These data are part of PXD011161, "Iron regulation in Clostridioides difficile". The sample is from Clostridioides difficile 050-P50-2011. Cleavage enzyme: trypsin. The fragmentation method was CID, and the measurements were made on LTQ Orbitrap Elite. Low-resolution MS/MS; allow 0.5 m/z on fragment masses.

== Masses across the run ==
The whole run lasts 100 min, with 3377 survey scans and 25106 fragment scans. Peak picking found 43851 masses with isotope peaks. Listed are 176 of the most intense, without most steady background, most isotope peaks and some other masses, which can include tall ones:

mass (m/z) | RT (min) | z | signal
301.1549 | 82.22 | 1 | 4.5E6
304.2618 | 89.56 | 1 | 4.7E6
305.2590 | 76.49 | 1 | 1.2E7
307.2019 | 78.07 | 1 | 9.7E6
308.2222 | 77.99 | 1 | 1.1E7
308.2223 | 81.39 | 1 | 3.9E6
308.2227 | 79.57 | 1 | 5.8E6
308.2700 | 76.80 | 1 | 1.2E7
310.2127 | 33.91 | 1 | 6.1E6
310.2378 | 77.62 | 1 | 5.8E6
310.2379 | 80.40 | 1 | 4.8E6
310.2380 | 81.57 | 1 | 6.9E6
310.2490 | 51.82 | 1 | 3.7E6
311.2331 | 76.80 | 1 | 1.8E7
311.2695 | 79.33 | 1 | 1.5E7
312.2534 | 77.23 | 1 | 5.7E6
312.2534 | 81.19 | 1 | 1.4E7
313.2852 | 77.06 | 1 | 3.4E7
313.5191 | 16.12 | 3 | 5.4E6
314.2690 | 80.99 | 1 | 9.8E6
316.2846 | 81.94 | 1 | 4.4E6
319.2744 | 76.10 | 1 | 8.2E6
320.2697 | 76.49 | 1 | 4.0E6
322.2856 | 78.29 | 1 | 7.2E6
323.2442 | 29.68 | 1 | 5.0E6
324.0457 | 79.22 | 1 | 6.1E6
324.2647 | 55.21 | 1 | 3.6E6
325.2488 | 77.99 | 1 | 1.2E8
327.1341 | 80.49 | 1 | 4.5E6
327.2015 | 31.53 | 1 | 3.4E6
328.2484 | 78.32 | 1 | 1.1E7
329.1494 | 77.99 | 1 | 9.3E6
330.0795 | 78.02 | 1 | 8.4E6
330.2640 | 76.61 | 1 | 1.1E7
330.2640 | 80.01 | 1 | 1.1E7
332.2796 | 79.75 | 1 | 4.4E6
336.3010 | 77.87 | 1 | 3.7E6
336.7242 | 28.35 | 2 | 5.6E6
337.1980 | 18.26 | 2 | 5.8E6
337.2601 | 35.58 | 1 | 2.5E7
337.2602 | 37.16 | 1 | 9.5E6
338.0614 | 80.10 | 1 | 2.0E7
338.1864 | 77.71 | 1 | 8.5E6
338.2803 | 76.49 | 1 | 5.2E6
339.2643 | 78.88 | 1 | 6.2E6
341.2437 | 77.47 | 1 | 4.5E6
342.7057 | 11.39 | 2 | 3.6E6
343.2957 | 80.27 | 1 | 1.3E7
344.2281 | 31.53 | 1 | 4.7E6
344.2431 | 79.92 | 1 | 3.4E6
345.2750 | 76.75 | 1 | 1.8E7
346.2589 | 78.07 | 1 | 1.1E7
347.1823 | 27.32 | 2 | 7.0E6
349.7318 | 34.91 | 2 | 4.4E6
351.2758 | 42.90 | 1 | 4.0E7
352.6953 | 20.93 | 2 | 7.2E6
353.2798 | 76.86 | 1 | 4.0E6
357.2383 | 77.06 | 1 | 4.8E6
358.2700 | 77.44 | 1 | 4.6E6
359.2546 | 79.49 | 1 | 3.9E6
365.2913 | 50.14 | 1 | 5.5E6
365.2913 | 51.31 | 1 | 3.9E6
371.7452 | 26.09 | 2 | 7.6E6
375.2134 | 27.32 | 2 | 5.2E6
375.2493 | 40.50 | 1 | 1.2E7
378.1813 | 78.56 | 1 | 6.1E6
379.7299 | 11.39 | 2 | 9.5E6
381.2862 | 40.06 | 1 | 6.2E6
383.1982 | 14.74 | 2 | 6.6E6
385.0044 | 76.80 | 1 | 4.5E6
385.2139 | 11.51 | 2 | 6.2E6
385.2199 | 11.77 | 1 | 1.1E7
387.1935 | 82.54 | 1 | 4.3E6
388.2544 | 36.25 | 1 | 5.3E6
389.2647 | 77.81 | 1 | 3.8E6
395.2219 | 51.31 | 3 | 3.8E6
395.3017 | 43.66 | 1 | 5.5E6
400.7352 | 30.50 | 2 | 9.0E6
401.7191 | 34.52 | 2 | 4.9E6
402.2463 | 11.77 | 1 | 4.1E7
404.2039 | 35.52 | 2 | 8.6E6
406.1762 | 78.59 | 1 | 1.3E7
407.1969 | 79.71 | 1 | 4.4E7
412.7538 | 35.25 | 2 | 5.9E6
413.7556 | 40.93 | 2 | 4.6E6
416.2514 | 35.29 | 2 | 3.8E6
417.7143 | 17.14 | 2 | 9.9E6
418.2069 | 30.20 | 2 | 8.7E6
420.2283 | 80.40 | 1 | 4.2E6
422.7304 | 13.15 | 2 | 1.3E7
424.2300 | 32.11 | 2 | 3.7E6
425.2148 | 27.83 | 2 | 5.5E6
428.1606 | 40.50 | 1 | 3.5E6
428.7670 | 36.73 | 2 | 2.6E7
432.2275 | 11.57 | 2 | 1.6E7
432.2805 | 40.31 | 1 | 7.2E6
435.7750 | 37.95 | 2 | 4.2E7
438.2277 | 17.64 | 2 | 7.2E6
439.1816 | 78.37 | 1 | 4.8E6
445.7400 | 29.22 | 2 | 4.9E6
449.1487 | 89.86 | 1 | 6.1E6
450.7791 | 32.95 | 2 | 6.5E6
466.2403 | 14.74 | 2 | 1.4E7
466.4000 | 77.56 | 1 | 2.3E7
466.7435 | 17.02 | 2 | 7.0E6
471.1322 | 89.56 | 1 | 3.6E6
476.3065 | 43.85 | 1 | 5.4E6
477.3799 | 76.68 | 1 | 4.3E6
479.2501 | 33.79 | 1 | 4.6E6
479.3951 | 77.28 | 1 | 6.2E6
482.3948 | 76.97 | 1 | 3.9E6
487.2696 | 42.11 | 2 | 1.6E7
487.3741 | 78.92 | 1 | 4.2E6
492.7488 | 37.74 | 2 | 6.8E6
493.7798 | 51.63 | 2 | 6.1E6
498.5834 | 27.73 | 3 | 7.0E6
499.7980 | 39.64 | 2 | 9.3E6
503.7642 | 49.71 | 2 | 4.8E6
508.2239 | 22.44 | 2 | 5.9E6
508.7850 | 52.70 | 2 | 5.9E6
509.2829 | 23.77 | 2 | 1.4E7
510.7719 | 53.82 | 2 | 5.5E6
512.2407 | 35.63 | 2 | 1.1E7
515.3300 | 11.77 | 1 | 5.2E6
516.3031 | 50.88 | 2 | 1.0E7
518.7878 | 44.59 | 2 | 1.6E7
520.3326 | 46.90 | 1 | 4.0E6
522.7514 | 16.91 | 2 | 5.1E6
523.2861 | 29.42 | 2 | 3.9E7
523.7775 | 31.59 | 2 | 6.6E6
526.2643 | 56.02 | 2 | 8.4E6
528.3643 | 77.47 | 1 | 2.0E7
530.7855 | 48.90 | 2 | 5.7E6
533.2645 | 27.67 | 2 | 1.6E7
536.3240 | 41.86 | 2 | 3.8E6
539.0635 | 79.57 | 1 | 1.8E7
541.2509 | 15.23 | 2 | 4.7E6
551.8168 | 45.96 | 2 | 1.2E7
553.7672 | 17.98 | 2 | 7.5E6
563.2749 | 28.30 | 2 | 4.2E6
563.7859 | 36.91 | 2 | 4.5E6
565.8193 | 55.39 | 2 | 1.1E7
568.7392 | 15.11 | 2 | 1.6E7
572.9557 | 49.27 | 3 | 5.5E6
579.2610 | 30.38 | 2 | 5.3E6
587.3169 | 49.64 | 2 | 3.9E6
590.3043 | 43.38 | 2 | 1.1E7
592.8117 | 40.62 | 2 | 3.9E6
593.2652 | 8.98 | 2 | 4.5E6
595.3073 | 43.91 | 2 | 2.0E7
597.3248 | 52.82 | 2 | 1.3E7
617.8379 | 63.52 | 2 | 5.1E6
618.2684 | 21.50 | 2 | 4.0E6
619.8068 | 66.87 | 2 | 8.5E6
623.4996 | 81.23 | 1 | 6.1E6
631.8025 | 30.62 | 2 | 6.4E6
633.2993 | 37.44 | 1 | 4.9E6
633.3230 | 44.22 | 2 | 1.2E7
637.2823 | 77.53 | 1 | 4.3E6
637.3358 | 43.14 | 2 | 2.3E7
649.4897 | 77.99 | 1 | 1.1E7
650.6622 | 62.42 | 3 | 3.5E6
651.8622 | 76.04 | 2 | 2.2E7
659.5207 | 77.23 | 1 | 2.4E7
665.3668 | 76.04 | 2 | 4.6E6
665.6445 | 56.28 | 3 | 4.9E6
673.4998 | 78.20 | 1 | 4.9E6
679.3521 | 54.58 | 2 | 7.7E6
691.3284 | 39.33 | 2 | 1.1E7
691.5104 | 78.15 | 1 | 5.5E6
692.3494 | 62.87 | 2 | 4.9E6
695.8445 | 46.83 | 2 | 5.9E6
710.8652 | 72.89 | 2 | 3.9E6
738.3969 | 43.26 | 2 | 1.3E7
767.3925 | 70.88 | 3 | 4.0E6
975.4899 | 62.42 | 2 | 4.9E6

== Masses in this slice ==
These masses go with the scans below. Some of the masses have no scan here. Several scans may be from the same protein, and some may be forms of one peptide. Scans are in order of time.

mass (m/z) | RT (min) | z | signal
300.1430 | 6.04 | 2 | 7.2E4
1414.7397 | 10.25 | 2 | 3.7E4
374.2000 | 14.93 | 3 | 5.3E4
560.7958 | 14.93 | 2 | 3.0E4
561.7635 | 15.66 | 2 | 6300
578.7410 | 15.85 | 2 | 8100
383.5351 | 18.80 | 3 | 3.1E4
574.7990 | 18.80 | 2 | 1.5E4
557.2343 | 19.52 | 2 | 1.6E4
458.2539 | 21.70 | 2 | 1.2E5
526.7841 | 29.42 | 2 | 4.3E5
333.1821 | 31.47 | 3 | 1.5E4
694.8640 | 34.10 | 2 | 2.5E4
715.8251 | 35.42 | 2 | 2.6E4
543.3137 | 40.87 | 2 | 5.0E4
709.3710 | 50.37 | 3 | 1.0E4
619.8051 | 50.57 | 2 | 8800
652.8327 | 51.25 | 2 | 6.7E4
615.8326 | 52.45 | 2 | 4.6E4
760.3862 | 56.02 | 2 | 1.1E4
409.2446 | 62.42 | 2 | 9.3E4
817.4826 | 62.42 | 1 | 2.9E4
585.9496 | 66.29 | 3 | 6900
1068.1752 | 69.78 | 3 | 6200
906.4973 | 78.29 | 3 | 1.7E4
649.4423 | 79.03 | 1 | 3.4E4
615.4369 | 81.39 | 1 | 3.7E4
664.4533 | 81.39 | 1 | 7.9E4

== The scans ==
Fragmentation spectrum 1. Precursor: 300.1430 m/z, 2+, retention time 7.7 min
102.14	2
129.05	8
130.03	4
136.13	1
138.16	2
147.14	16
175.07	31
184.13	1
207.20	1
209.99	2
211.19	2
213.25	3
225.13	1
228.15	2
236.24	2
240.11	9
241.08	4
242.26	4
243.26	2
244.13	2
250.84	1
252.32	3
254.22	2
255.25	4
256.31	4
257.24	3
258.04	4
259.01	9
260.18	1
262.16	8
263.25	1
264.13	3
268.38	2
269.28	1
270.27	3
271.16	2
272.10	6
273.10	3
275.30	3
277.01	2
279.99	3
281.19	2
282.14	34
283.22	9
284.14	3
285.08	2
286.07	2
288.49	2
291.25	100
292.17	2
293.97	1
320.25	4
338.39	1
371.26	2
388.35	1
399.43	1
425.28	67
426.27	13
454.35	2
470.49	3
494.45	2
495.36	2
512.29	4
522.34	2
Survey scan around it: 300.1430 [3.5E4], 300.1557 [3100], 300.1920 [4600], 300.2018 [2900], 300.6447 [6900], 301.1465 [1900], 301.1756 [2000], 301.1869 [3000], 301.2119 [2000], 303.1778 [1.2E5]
Leading candidate: not identified

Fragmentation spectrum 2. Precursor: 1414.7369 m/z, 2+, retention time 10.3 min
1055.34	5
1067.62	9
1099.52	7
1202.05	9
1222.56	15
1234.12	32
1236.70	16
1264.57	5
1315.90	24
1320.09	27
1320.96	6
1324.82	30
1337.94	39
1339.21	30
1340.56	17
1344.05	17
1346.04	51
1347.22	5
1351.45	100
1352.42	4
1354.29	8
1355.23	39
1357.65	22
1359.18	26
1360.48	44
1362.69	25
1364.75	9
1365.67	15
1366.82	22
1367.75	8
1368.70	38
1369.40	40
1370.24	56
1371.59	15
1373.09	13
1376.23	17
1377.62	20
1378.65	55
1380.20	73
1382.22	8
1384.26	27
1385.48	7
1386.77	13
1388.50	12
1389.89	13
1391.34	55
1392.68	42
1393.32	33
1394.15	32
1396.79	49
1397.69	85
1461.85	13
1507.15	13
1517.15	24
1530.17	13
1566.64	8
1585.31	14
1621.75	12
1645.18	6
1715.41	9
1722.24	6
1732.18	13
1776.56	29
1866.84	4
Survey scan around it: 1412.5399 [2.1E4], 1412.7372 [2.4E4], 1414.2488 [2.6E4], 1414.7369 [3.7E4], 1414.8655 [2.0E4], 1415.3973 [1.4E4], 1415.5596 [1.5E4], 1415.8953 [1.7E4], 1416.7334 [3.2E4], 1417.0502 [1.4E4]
Leading candidate: no confident match

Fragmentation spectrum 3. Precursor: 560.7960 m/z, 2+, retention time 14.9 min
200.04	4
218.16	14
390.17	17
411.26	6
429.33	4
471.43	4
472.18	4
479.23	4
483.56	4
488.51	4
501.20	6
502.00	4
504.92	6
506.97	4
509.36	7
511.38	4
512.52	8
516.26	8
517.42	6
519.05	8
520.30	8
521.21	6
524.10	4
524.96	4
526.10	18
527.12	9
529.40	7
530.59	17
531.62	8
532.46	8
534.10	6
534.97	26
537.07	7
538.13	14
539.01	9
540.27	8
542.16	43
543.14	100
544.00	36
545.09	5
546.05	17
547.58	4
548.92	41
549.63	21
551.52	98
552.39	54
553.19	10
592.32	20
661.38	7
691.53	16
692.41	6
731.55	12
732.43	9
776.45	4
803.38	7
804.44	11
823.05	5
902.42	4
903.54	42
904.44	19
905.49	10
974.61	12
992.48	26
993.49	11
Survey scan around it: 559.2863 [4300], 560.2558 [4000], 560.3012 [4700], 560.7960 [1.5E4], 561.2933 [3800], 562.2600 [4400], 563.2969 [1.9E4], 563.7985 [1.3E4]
Leading candidate: KSTLVSDGDAK (99%)
Source protein: Large ribosomal subunit protein bL35 (rpmI, Q189N0)
Fragment annotation:
y2: 218.16
y4: 390.17
b5-H2O: 511.38
b5: 529.40
precursor-H2O++: 551.52
y6: 592.32
y7: 691.53
y7 13C: 692.41
b7: 731.55
y8: 804.44
b9: 903.54
b9 13C: 904.44
b10: 974.61
y10: 992.48
y10 13C: 993.49

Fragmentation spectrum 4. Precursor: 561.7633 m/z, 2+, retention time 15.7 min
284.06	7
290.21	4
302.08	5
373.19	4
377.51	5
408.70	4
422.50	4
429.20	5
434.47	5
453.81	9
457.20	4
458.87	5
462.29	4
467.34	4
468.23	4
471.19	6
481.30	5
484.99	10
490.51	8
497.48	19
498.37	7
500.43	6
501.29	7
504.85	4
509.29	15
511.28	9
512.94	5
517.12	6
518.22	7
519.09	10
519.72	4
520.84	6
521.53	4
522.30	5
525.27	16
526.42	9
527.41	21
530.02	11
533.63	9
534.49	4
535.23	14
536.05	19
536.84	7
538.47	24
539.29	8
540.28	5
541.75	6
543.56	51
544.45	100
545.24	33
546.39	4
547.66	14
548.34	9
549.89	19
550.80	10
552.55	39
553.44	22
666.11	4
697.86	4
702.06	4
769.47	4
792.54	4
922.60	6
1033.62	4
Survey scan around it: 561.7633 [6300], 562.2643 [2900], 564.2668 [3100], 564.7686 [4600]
Leading candidate: no confident match

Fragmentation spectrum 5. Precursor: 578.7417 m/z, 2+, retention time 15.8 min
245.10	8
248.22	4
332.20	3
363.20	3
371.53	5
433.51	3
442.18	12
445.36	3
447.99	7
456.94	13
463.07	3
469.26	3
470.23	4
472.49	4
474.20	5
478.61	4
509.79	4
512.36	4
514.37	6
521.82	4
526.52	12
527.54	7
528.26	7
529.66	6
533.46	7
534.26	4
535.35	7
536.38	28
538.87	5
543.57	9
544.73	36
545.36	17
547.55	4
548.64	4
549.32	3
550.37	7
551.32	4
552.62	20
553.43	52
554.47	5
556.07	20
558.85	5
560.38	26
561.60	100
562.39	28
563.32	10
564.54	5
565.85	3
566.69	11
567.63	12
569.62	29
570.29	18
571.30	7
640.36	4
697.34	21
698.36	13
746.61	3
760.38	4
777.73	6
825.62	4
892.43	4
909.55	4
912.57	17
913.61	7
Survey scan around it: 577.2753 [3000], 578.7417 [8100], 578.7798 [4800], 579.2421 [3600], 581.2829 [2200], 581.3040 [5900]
Leading candidate: DESQGNYDTK (99%)
Source protein: serine-type D-Ala-D-Ala carboxypeptidase (dacF, A0A031WGZ0)
Fragment annotation:
b2: 245.10
y2: 248.22
b3: 332.20
y3: 363.20
b4-H2O: 442.18
y8++: 456.94
y4: 526.52
precursor-H2O++: 569.62
y5: 640.36
y6: 697.34
b8-NH3: 892.43
b8: 909.55
y8: 912.57
y8 13C: 913.61

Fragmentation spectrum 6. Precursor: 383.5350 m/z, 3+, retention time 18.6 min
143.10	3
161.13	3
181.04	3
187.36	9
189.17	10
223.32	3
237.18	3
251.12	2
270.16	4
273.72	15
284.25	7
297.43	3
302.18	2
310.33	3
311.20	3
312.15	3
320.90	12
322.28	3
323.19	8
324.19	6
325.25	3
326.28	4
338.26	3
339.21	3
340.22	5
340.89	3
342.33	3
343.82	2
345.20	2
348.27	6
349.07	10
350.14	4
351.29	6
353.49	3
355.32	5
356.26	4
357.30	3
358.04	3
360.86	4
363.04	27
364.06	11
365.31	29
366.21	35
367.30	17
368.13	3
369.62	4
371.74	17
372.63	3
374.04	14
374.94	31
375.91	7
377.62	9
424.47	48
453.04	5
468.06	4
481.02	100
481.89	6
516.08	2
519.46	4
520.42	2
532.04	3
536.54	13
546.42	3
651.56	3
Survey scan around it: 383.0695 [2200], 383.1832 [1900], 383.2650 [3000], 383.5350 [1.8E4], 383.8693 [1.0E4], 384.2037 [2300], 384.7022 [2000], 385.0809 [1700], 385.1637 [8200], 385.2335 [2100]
Leading candidate: STLVSDGDAKR (90%)
Source protein: Large ribosomal subunit protein bL35 (rpmI, Q189N0)
Fragment annotation:
a2: 161.13
b2: 189.17
y5++: 273.72
y9+++: 320.90
y3: 374.04
y7++: 374.94
precursor-H2O+++: 377.62
y8++: 424.47
y9++: 481.02
y5: 546.42

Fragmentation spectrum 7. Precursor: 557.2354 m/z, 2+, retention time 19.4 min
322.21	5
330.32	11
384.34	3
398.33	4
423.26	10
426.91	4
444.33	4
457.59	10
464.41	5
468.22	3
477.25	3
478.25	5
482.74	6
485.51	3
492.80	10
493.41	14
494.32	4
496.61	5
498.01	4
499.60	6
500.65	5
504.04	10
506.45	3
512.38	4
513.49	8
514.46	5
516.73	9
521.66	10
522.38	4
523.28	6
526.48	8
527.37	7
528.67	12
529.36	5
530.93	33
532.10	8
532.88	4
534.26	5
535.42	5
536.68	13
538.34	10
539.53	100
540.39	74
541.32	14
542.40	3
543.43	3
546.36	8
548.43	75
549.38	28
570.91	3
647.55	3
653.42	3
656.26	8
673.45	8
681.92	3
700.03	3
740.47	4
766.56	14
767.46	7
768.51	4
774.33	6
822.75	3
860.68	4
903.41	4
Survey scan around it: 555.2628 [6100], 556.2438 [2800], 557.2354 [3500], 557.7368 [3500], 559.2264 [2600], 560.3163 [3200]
Leading candidate: EAM[Oxidation]NNDTFR (99%)
Source protein: serine-type D-Ala-D-Ala carboxypeptidase (dacF, A0A031WGZ0)
Fragment annotation:
y2: 322.21
b3-H2O: 330.32
y3: 423.26
y7++: 457.59
y8++: 492.80
y4: 538.34
precursor-H2O++: 548.43
y6: 766.56
y6 13C: 767.46
b7-H2O: 774.33

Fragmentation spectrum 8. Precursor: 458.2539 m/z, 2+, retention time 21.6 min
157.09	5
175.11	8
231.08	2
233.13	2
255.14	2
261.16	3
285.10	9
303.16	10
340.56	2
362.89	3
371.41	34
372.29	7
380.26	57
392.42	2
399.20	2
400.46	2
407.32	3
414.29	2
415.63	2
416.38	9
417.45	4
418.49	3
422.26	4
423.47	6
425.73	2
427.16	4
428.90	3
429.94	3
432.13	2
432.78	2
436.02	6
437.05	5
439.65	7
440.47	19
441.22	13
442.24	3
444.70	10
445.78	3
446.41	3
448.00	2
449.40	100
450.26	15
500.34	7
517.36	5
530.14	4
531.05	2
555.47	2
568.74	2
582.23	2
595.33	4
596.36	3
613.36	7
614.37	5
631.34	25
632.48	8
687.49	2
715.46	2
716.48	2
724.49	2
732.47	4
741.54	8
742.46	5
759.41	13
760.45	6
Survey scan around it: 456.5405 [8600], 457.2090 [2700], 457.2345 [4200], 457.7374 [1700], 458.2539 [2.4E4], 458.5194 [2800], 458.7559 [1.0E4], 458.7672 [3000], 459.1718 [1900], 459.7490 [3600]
Leading candidate: RVDEIQR (95%)
Source protein: Uncharacterized protein (SAMEA3375112_03344, A0A9X8WRT2)
Fragment annotation:
y1: 175.11
y2-H2O: 285.10
y2: 303.16
b3 or b6++: 371.41
y6++: 380.26
y3: 416.38
precursor-H2O++: 449.40
b4: 500.34
b5-H2O: 595.33
b5: 613.36
b6-NH3: 724.49
y6: 759.41
y6 13C: 760.45

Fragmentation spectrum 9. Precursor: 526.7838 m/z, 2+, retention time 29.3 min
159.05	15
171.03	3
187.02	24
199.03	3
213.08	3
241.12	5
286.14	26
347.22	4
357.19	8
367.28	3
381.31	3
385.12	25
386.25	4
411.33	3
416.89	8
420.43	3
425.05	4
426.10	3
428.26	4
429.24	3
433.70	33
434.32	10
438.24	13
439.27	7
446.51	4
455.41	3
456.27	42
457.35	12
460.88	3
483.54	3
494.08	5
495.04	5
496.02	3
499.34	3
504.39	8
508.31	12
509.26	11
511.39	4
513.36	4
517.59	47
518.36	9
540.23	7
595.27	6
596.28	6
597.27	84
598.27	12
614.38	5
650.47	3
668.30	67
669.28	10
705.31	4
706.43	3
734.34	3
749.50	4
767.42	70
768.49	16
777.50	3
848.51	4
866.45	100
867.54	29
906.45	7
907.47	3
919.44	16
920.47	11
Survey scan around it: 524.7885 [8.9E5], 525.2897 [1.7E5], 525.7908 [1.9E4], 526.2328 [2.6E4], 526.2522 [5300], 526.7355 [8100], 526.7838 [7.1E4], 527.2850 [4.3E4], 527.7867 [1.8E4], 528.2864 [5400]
Leading candidate: SVVVAGTYEK (99%)
Source protein: C4-dicarboxylate anaerobic carrier,DcuC family (SAMEA1402399_01004, A0AB74Q8U7)
Fragment annotation:
a2: 159.05
b2: 187.02
b3: 286.14
a4: 357.19
b4-H2O: 367.28
b4: 385.12
b4 13C: 386.25
a5: 428.26
y8++: 433.70
b5-H2O: 438.24
b5: 456.27
b5 13C: 457.35
b6: 513.36
precursor-H2O++: 517.59
y4: 540.23
b7-H2O: 596.28
y5: 597.27
y5 13C: 598.27
b7: 614.38
y6: 668.30
y6 13C: 669.28
y7: 767.42
y7 13C: 768.49
b8: 777.50
y8-H2O: 848.51
y8: 866.45
y8 13C: 867.54
b9: 906.45
b9 13C: 907.47

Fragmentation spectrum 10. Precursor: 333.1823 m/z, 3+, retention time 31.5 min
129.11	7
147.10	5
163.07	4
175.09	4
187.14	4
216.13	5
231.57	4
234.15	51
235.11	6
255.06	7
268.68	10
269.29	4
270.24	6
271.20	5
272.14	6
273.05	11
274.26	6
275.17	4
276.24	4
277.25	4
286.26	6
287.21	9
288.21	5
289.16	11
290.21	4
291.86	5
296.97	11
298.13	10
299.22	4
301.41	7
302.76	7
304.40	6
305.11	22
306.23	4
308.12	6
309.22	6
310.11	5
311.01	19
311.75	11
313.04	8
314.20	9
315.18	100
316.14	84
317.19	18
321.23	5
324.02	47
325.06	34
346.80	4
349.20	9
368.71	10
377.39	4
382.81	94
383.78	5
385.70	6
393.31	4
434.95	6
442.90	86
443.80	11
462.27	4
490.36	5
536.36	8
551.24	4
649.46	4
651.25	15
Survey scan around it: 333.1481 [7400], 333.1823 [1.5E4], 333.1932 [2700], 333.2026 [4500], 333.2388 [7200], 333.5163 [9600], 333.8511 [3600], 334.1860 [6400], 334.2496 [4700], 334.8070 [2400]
Leading candidate: LGHIDIDSK (99%)
Source protein: DUF1648 domain-containing protein (KRQ00_002789, A0A9P3YQQ7)
Fragment annotation:
y1: 147.10
y2: 234.15
b5++: 268.68
y5++: 289.16
b3: 308.12
y3: 349.20
b7++: 382.81
y8++: 442.90
y4: 462.27
b5: 536.36
b6: 649.46

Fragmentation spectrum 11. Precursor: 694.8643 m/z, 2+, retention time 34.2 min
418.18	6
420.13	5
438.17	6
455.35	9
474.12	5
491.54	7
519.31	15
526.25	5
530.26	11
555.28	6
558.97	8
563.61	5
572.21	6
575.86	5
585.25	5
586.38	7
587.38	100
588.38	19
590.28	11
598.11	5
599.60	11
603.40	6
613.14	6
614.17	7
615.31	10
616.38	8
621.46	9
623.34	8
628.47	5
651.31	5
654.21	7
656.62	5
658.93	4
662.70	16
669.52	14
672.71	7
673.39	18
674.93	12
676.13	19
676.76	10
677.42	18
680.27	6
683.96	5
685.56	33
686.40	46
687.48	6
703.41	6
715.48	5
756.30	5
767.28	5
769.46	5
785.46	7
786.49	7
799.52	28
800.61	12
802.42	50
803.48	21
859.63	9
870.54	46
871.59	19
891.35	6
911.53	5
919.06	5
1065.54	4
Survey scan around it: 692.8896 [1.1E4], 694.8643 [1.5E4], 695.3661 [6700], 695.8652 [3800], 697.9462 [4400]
Leading candidate: SGQM[Oxidation]VAIVGPTGAGK (99%)
Source protein: ABC transporter ATP-binding protein (BN1095_20171, A0A031WEM9)
Fragment annotation:
b4: 420.13
b5: 519.31
y6: 530.26
b6-H2O: 572.21
y7: 587.38
y7 13C: 588.38
b6: 590.28
precursor-H2O++: 685.56
y8: 686.40
y8 13C: 687.48
b7: 703.41
b8-NH3: 785.46
y9: 799.52
y9 13C: 800.61
b8: 802.42
b8 13C: 803.48
y10: 870.54
y10 13C: 871.59

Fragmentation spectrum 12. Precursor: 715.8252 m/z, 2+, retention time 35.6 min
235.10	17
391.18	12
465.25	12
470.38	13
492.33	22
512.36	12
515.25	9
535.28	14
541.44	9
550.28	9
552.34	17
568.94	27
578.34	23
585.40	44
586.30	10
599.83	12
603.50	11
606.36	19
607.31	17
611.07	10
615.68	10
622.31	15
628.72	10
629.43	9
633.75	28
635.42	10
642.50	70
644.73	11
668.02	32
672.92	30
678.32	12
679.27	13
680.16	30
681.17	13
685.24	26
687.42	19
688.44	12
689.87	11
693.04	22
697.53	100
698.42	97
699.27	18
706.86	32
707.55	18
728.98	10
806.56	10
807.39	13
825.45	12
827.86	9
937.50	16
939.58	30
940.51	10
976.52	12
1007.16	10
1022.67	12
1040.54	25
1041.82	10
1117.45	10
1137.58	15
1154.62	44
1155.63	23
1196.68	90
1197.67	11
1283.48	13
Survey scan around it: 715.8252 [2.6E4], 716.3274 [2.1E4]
Leading candidate: LYNSQFADKESE (99%)
Source protein: ABC transporter ATP-binding protein (BN1095_20171, A0A031WEM9)
Fragment annotation:
y2: 235.10
b3: 391.18
y4: 492.33
a5: 578.34
b5: 606.36
y5: 607.31
b11++: 642.50
y6: 678.32
precursor-H2O++: 706.86
b7-H2O: 806.56
y7-H2O or b7-NH3: 807.39
y7: 825.45
b8: 939.58
b8 13C: 940.51
y9: 1040.54
y10-NH3: 1137.58
y10: 1154.62
y10 13C: 1155.63
b10: 1196.68
b10 13C: 1197.67

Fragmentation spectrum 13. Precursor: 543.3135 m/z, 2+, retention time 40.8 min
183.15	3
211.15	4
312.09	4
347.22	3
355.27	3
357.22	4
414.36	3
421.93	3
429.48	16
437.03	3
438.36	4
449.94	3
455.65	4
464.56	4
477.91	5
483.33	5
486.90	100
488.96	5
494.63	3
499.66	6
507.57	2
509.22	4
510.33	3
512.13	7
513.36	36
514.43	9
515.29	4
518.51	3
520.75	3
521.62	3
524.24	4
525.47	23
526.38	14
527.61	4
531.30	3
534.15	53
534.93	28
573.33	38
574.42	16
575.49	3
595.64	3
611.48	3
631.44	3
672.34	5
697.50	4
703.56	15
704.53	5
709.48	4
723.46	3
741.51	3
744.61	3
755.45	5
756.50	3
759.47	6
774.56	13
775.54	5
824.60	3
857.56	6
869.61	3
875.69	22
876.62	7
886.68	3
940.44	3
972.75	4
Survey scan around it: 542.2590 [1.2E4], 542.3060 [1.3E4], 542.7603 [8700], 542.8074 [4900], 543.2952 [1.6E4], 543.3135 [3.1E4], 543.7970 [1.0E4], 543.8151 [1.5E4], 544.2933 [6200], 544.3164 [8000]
Leading candidate: LPTAEQVSLK (98%)
Source protein: Magnesium transporter (CD630_14250, Q18BU8)
Fragment annotation:
a2: 183.15
b2: 211.15
y3: 347.22
a4: 355.27
y8-H2O++ or y4-NH3: 429.48
y9++: 486.90
precursor-H2O++: 534.15
y6: 703.56
y6 13C: 704.53
y7: 774.56
y7 13C: 775.54
y8-H2O: 857.56
y8: 875.69
y8 13C: 876.62
y9: 972.75

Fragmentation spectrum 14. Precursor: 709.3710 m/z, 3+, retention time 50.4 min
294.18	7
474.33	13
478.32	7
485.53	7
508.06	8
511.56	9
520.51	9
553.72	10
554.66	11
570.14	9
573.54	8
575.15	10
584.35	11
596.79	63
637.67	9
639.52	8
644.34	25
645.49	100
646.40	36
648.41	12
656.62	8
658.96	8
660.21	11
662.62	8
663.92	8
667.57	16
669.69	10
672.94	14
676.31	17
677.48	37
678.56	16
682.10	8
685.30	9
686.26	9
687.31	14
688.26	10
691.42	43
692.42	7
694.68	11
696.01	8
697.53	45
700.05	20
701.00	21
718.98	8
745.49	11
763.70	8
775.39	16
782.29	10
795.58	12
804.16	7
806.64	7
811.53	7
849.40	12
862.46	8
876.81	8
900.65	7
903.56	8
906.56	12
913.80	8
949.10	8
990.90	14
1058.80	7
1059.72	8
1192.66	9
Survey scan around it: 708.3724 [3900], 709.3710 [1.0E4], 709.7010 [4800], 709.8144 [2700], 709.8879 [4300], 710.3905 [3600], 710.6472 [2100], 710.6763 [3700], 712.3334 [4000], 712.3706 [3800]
Leading candidate: unknown

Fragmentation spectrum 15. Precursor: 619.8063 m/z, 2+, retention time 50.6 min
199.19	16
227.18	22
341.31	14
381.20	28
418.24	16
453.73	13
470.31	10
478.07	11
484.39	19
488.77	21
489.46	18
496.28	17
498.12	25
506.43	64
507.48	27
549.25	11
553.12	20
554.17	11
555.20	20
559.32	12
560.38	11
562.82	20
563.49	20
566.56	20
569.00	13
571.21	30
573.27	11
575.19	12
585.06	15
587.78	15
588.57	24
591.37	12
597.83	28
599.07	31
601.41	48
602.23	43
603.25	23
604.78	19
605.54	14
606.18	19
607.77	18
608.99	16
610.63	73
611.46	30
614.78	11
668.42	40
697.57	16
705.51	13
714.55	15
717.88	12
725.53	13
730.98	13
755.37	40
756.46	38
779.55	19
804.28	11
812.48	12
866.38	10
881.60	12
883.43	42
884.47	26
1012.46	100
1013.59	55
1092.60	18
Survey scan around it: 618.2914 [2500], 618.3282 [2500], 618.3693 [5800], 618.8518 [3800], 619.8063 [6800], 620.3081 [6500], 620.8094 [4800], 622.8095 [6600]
Leading candidate: LLEQSN[Deamidated]GWYK (95%)
Source protein: SH3-domain-containing protein (pgdS_1, A0AAX3GWN6)
Fragment annotation:
a2: 199.19
b2: 227.18
b4: 484.39
y3: 496.28
y9++: 563.49
b5: 571.21
precursor-H2O++: 610.63
y5: 668.42
y6: 755.37
y7-NH3: 866.38
y7: 883.43
y7 13C: 884.47
y8: 1012.46
y8 13C: 1013.59
b9: 1092.60

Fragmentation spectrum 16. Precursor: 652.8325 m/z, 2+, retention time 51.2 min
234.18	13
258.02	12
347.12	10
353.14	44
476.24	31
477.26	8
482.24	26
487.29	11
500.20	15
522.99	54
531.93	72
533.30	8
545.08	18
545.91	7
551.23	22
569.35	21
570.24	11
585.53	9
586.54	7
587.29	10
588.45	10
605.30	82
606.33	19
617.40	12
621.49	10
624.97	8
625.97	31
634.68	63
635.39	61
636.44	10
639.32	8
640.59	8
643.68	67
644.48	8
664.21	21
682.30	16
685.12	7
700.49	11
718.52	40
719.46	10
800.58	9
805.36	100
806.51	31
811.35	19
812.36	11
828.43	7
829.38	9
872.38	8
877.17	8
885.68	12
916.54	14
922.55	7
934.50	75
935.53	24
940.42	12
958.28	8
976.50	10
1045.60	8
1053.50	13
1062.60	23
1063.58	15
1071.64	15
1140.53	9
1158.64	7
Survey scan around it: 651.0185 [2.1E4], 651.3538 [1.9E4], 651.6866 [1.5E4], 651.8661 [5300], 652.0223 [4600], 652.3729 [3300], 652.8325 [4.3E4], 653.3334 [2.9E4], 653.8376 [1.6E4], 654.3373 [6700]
Leading candidate: EIQESLEELSK (99%)
Source protein: ABC transporter multidrug-family ATP-binding/permease (SAMEA1710456_00592, A0AAX3GWF5)
Fragment annotation:
y2: 234.18
y3: 347.12
b3-H2O: 353.14
y4: 476.24
y4 13C: 477.26
b4-H2O: 482.24
b4: 500.20
y9++: 531.93
b5-H2O: 569.35
b5: 587.29
y10++: 588.45
y5: 605.30
y5 13C: 606.33
precursor-H2O++: 643.68
b6-H2O: 682.30
b6 or y6-H2O: 700.49
y6: 718.52
y6 13C: 719.46
y7: 805.36
y7 13C: 806.51
b7-H2O: 811.35
b7: 829.38
y8: 934.50
y8 13C: 935.53
b8-H2O: 940.42
y9-NH3: 1045.60
b9-H2O: 1053.50
y9: 1062.60
y9 13C: 1063.58
b9: 1071.64
b10-H2O: 1140.53

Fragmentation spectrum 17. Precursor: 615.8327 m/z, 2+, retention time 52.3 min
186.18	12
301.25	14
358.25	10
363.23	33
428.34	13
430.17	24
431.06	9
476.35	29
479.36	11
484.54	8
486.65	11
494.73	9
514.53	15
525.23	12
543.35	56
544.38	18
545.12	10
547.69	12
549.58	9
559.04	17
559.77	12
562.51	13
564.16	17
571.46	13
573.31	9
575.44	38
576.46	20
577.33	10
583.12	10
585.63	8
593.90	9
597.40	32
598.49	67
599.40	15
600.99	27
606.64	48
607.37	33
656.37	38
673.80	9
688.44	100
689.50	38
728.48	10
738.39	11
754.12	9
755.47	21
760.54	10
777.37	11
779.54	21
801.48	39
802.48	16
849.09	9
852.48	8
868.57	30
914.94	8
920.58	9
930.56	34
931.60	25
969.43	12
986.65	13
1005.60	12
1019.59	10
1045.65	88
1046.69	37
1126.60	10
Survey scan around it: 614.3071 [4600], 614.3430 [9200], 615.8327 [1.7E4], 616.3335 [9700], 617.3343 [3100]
Leading candidate: NADEIIVLTDK (99%)
Source protein: ABC transporter multidrug-family ATP-binding/permease (SAMEA1710456_00592, A0AAX3GWF5)
Fragment annotation:
b2: 186.18
b3: 301.25
y3: 363.23
b4: 430.17
b4 13C: 431.06
y4: 476.35
b5-H2O: 525.23
b5: 543.35
b5 13C: 544.38
y10++: 559.04
y5: 575.44
y5 13C: 576.46
precursor-H2O++: 606.64
b6: 656.37
y6: 688.44
y6 13C: 689.50
b7-NH3: 738.39
b7: 755.47
y7: 801.48
y7 13C: 802.48
b8: 868.57
y8: 930.56
y8 13C: 931.60
b9: 969.43
y9: 1045.65
y9 13C: 1046.69

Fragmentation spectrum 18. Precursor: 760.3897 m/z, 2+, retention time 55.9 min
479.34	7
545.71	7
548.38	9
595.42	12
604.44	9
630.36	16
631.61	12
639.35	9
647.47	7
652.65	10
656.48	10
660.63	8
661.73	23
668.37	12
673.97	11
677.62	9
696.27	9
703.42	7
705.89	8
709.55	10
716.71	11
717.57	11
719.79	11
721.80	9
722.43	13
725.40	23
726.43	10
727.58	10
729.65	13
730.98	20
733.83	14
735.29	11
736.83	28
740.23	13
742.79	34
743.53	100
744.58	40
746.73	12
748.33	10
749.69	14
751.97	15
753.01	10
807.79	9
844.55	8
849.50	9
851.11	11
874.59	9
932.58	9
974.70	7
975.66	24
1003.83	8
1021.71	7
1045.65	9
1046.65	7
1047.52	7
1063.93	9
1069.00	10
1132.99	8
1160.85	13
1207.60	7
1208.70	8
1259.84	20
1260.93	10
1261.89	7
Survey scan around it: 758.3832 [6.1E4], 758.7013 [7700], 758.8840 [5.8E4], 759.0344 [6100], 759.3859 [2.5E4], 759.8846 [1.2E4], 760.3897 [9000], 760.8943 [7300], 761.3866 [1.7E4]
Leading candidate: unidentified

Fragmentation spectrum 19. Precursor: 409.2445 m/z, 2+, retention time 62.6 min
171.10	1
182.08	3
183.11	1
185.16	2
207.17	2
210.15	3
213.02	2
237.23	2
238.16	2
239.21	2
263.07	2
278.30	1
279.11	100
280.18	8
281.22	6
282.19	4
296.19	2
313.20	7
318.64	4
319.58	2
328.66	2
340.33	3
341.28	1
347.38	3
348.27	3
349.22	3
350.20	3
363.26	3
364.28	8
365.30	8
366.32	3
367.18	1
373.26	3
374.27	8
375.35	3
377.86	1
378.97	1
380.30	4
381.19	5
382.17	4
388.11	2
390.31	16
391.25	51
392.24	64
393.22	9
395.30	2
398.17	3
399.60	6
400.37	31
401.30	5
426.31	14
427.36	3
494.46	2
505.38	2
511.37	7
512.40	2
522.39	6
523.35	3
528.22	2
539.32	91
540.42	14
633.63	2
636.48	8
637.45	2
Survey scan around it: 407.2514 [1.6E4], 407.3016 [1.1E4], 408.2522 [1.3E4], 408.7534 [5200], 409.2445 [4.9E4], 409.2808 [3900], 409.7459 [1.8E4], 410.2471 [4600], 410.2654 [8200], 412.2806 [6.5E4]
Leading candidate: IAQLLPY (98%)
Source protein: Large ribosomal subunit protein bL35 (rpmI, Q189N0)
Fragment annotation:
y1: 182.08
y2: 279.11
b3: 313.20
y3-H2O: 374.27
y3: 392.24
y3 13C: 393.22
precursor-H2O++: 400.37
b4: 426.31
b4 13C: 427.36
y4: 505.38
a5: 511.37
b5-NH3: 522.39
b5: 539.32
b5 13C: 540.42
b6: 636.48
b6 13C: 637.45

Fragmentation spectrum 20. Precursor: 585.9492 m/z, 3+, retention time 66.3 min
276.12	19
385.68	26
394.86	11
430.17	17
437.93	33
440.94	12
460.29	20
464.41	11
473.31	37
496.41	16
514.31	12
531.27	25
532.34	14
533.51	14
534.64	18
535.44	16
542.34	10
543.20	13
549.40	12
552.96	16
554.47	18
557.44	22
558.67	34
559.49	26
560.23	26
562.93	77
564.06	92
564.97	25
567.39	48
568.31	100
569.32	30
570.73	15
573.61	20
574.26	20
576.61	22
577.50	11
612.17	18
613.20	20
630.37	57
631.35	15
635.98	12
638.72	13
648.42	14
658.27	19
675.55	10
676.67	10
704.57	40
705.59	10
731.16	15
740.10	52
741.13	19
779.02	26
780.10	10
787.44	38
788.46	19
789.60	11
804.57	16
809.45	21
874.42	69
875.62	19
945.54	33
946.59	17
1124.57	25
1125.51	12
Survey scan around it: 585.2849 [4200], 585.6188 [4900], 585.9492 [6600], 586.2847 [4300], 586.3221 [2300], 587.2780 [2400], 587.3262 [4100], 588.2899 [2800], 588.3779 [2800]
Leading candidate: unidentified

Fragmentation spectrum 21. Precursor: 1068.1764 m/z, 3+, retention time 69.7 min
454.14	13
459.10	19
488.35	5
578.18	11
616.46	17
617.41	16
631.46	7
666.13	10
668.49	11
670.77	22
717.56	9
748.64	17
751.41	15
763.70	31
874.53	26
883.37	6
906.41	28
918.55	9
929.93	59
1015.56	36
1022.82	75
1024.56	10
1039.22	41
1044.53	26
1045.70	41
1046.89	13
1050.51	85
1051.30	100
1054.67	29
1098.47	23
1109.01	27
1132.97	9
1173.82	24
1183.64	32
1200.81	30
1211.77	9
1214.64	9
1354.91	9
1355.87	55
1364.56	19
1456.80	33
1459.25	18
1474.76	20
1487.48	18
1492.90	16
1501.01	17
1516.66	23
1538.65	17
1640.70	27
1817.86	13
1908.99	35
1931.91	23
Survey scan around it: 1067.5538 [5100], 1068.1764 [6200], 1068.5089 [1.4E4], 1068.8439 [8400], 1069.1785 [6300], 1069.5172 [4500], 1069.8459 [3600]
Leading candidate: none found

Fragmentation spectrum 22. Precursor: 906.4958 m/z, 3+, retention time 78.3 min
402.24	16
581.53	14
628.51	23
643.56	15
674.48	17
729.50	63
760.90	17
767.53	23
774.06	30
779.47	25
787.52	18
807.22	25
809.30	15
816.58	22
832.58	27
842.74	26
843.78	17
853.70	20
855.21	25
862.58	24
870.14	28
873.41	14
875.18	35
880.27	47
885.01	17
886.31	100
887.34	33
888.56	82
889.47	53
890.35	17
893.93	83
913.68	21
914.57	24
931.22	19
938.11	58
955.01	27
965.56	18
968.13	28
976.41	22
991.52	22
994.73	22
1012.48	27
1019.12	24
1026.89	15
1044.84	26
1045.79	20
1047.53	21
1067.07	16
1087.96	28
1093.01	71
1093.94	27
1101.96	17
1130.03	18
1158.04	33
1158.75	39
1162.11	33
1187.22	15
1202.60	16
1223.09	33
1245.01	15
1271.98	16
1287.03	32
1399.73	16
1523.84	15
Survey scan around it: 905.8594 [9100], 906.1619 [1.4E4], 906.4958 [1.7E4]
Leading candidate: TGAM[Oxidation]PSIVDGVGQGLGFTVALTIIGAVR with an M+1 precursor (90%)
Source protein: Ion-translocating oxidoreductase complex subunit E (rsxE, A0A031WGH5)
Fragment annotation:
y4: 402.24
y6: 628.51
b7: 674.48
y7: 729.50
y8: 842.74
y8 13C: 843.78
b9: 888.56
b9 13C: 889.47
b19-H2O++: 893.93
y9: 913.68
b20++: 938.11
b21++ or y10-H2O: 994.73
b23-H2O++: 1093.01
b23++: 1101.96
b24++: 1158.04
b27++: 1271.98
b15: 1399.73

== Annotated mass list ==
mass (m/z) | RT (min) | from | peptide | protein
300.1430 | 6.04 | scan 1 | unassigned | -
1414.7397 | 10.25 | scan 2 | unassigned | -
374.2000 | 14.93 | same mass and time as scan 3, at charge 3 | KSTLVSDGDAK | rpmI
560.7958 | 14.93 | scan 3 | KSTLVSDGDAK | rpmI
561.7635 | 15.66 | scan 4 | unassigned | -
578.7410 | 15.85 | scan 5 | DESQGNYDTK | dacF
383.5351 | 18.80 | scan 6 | STLVSDGDAKR | rpmI
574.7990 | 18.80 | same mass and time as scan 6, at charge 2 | STLVSDGDAKR | rpmI
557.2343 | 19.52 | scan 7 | EAM[Oxidation]NNDTFR | dacF
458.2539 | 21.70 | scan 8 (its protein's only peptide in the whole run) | RVDEIQR | Uncharacterized protein (A0A9X8WRT2) (rests on one peptide)
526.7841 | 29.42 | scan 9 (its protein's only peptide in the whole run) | SVVVAGTYEK | C4-dicarboxylate anaerobic carrier,DcuC family (A0AB74Q8U7) (rests on one peptide)
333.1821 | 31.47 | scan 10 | LGHIDIDSK | DUF1648 domain-containing protein (A0A9P3YQQ7)
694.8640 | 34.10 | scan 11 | SGQM[Oxidation]VAIVGPTGAGK | ABC transporter ATP-binding protein (A0A031WEM9)
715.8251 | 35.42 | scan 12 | LYNSQFADKESE | ABC transporter ATP-binding protein (A0A031WEM9)
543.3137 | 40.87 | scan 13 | LPTAEQVSLK | Magnesium transporter (Q18BU8)
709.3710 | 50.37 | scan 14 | unassigned | -
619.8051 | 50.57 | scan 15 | LLEQSN[Deamidated]GWYK | SH3-domain-containing protein (A0AAX3GWN6)
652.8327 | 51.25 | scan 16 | EIQESLEELSK | ABC transporter multidrug-family ATP-binding/permease (A0AAX3GWF5)
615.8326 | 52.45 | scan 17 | NADEIIVLTDK | ABC transporter multidrug-family ATP-binding/permease (A0AAX3GWF5)
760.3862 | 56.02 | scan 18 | unassigned | -
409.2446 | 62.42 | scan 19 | IAQLLPY | rpmI
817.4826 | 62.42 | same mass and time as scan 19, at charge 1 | IAQLLPY | rpmI
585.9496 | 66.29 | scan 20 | unassigned | -
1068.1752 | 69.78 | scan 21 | unassigned | -
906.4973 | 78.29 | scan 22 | TGAM[Oxidation]PSIVDGVGQGLGFTVALTIIGAVR with an M+1 precursor | rsxE
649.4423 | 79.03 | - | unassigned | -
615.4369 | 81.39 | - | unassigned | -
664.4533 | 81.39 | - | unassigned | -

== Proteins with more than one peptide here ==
- Scans 3, 6 and 19: 3 peptides of Large ribosomal subunit protein bL35 (rpmI, Q189N0). These scans cover residues 46-64 of its 64 residues.
- Scans 5 and 7: 2 peptides of serine-type D-Ala-D-Ala carboxypeptidase (dacF, A0A031WGZ0). These scans cover residues 179-187 and 329-338 of its 429 residues.
- Scans 11 and 12: 2 peptides of ABC transporter ATP-binding protein (BN1095_20171, A0A031WEM9). These scans cover residues 379-393 and 585-596 of its 596 residues.
- Scans 16 and 17: 2 peptides of ABC transporter multidrug-family ATP-binding/permease (SAMEA1710456_00592, A0AAX3GWF5). These scans cover residues 506-516 and 532-542 of its 566 residues.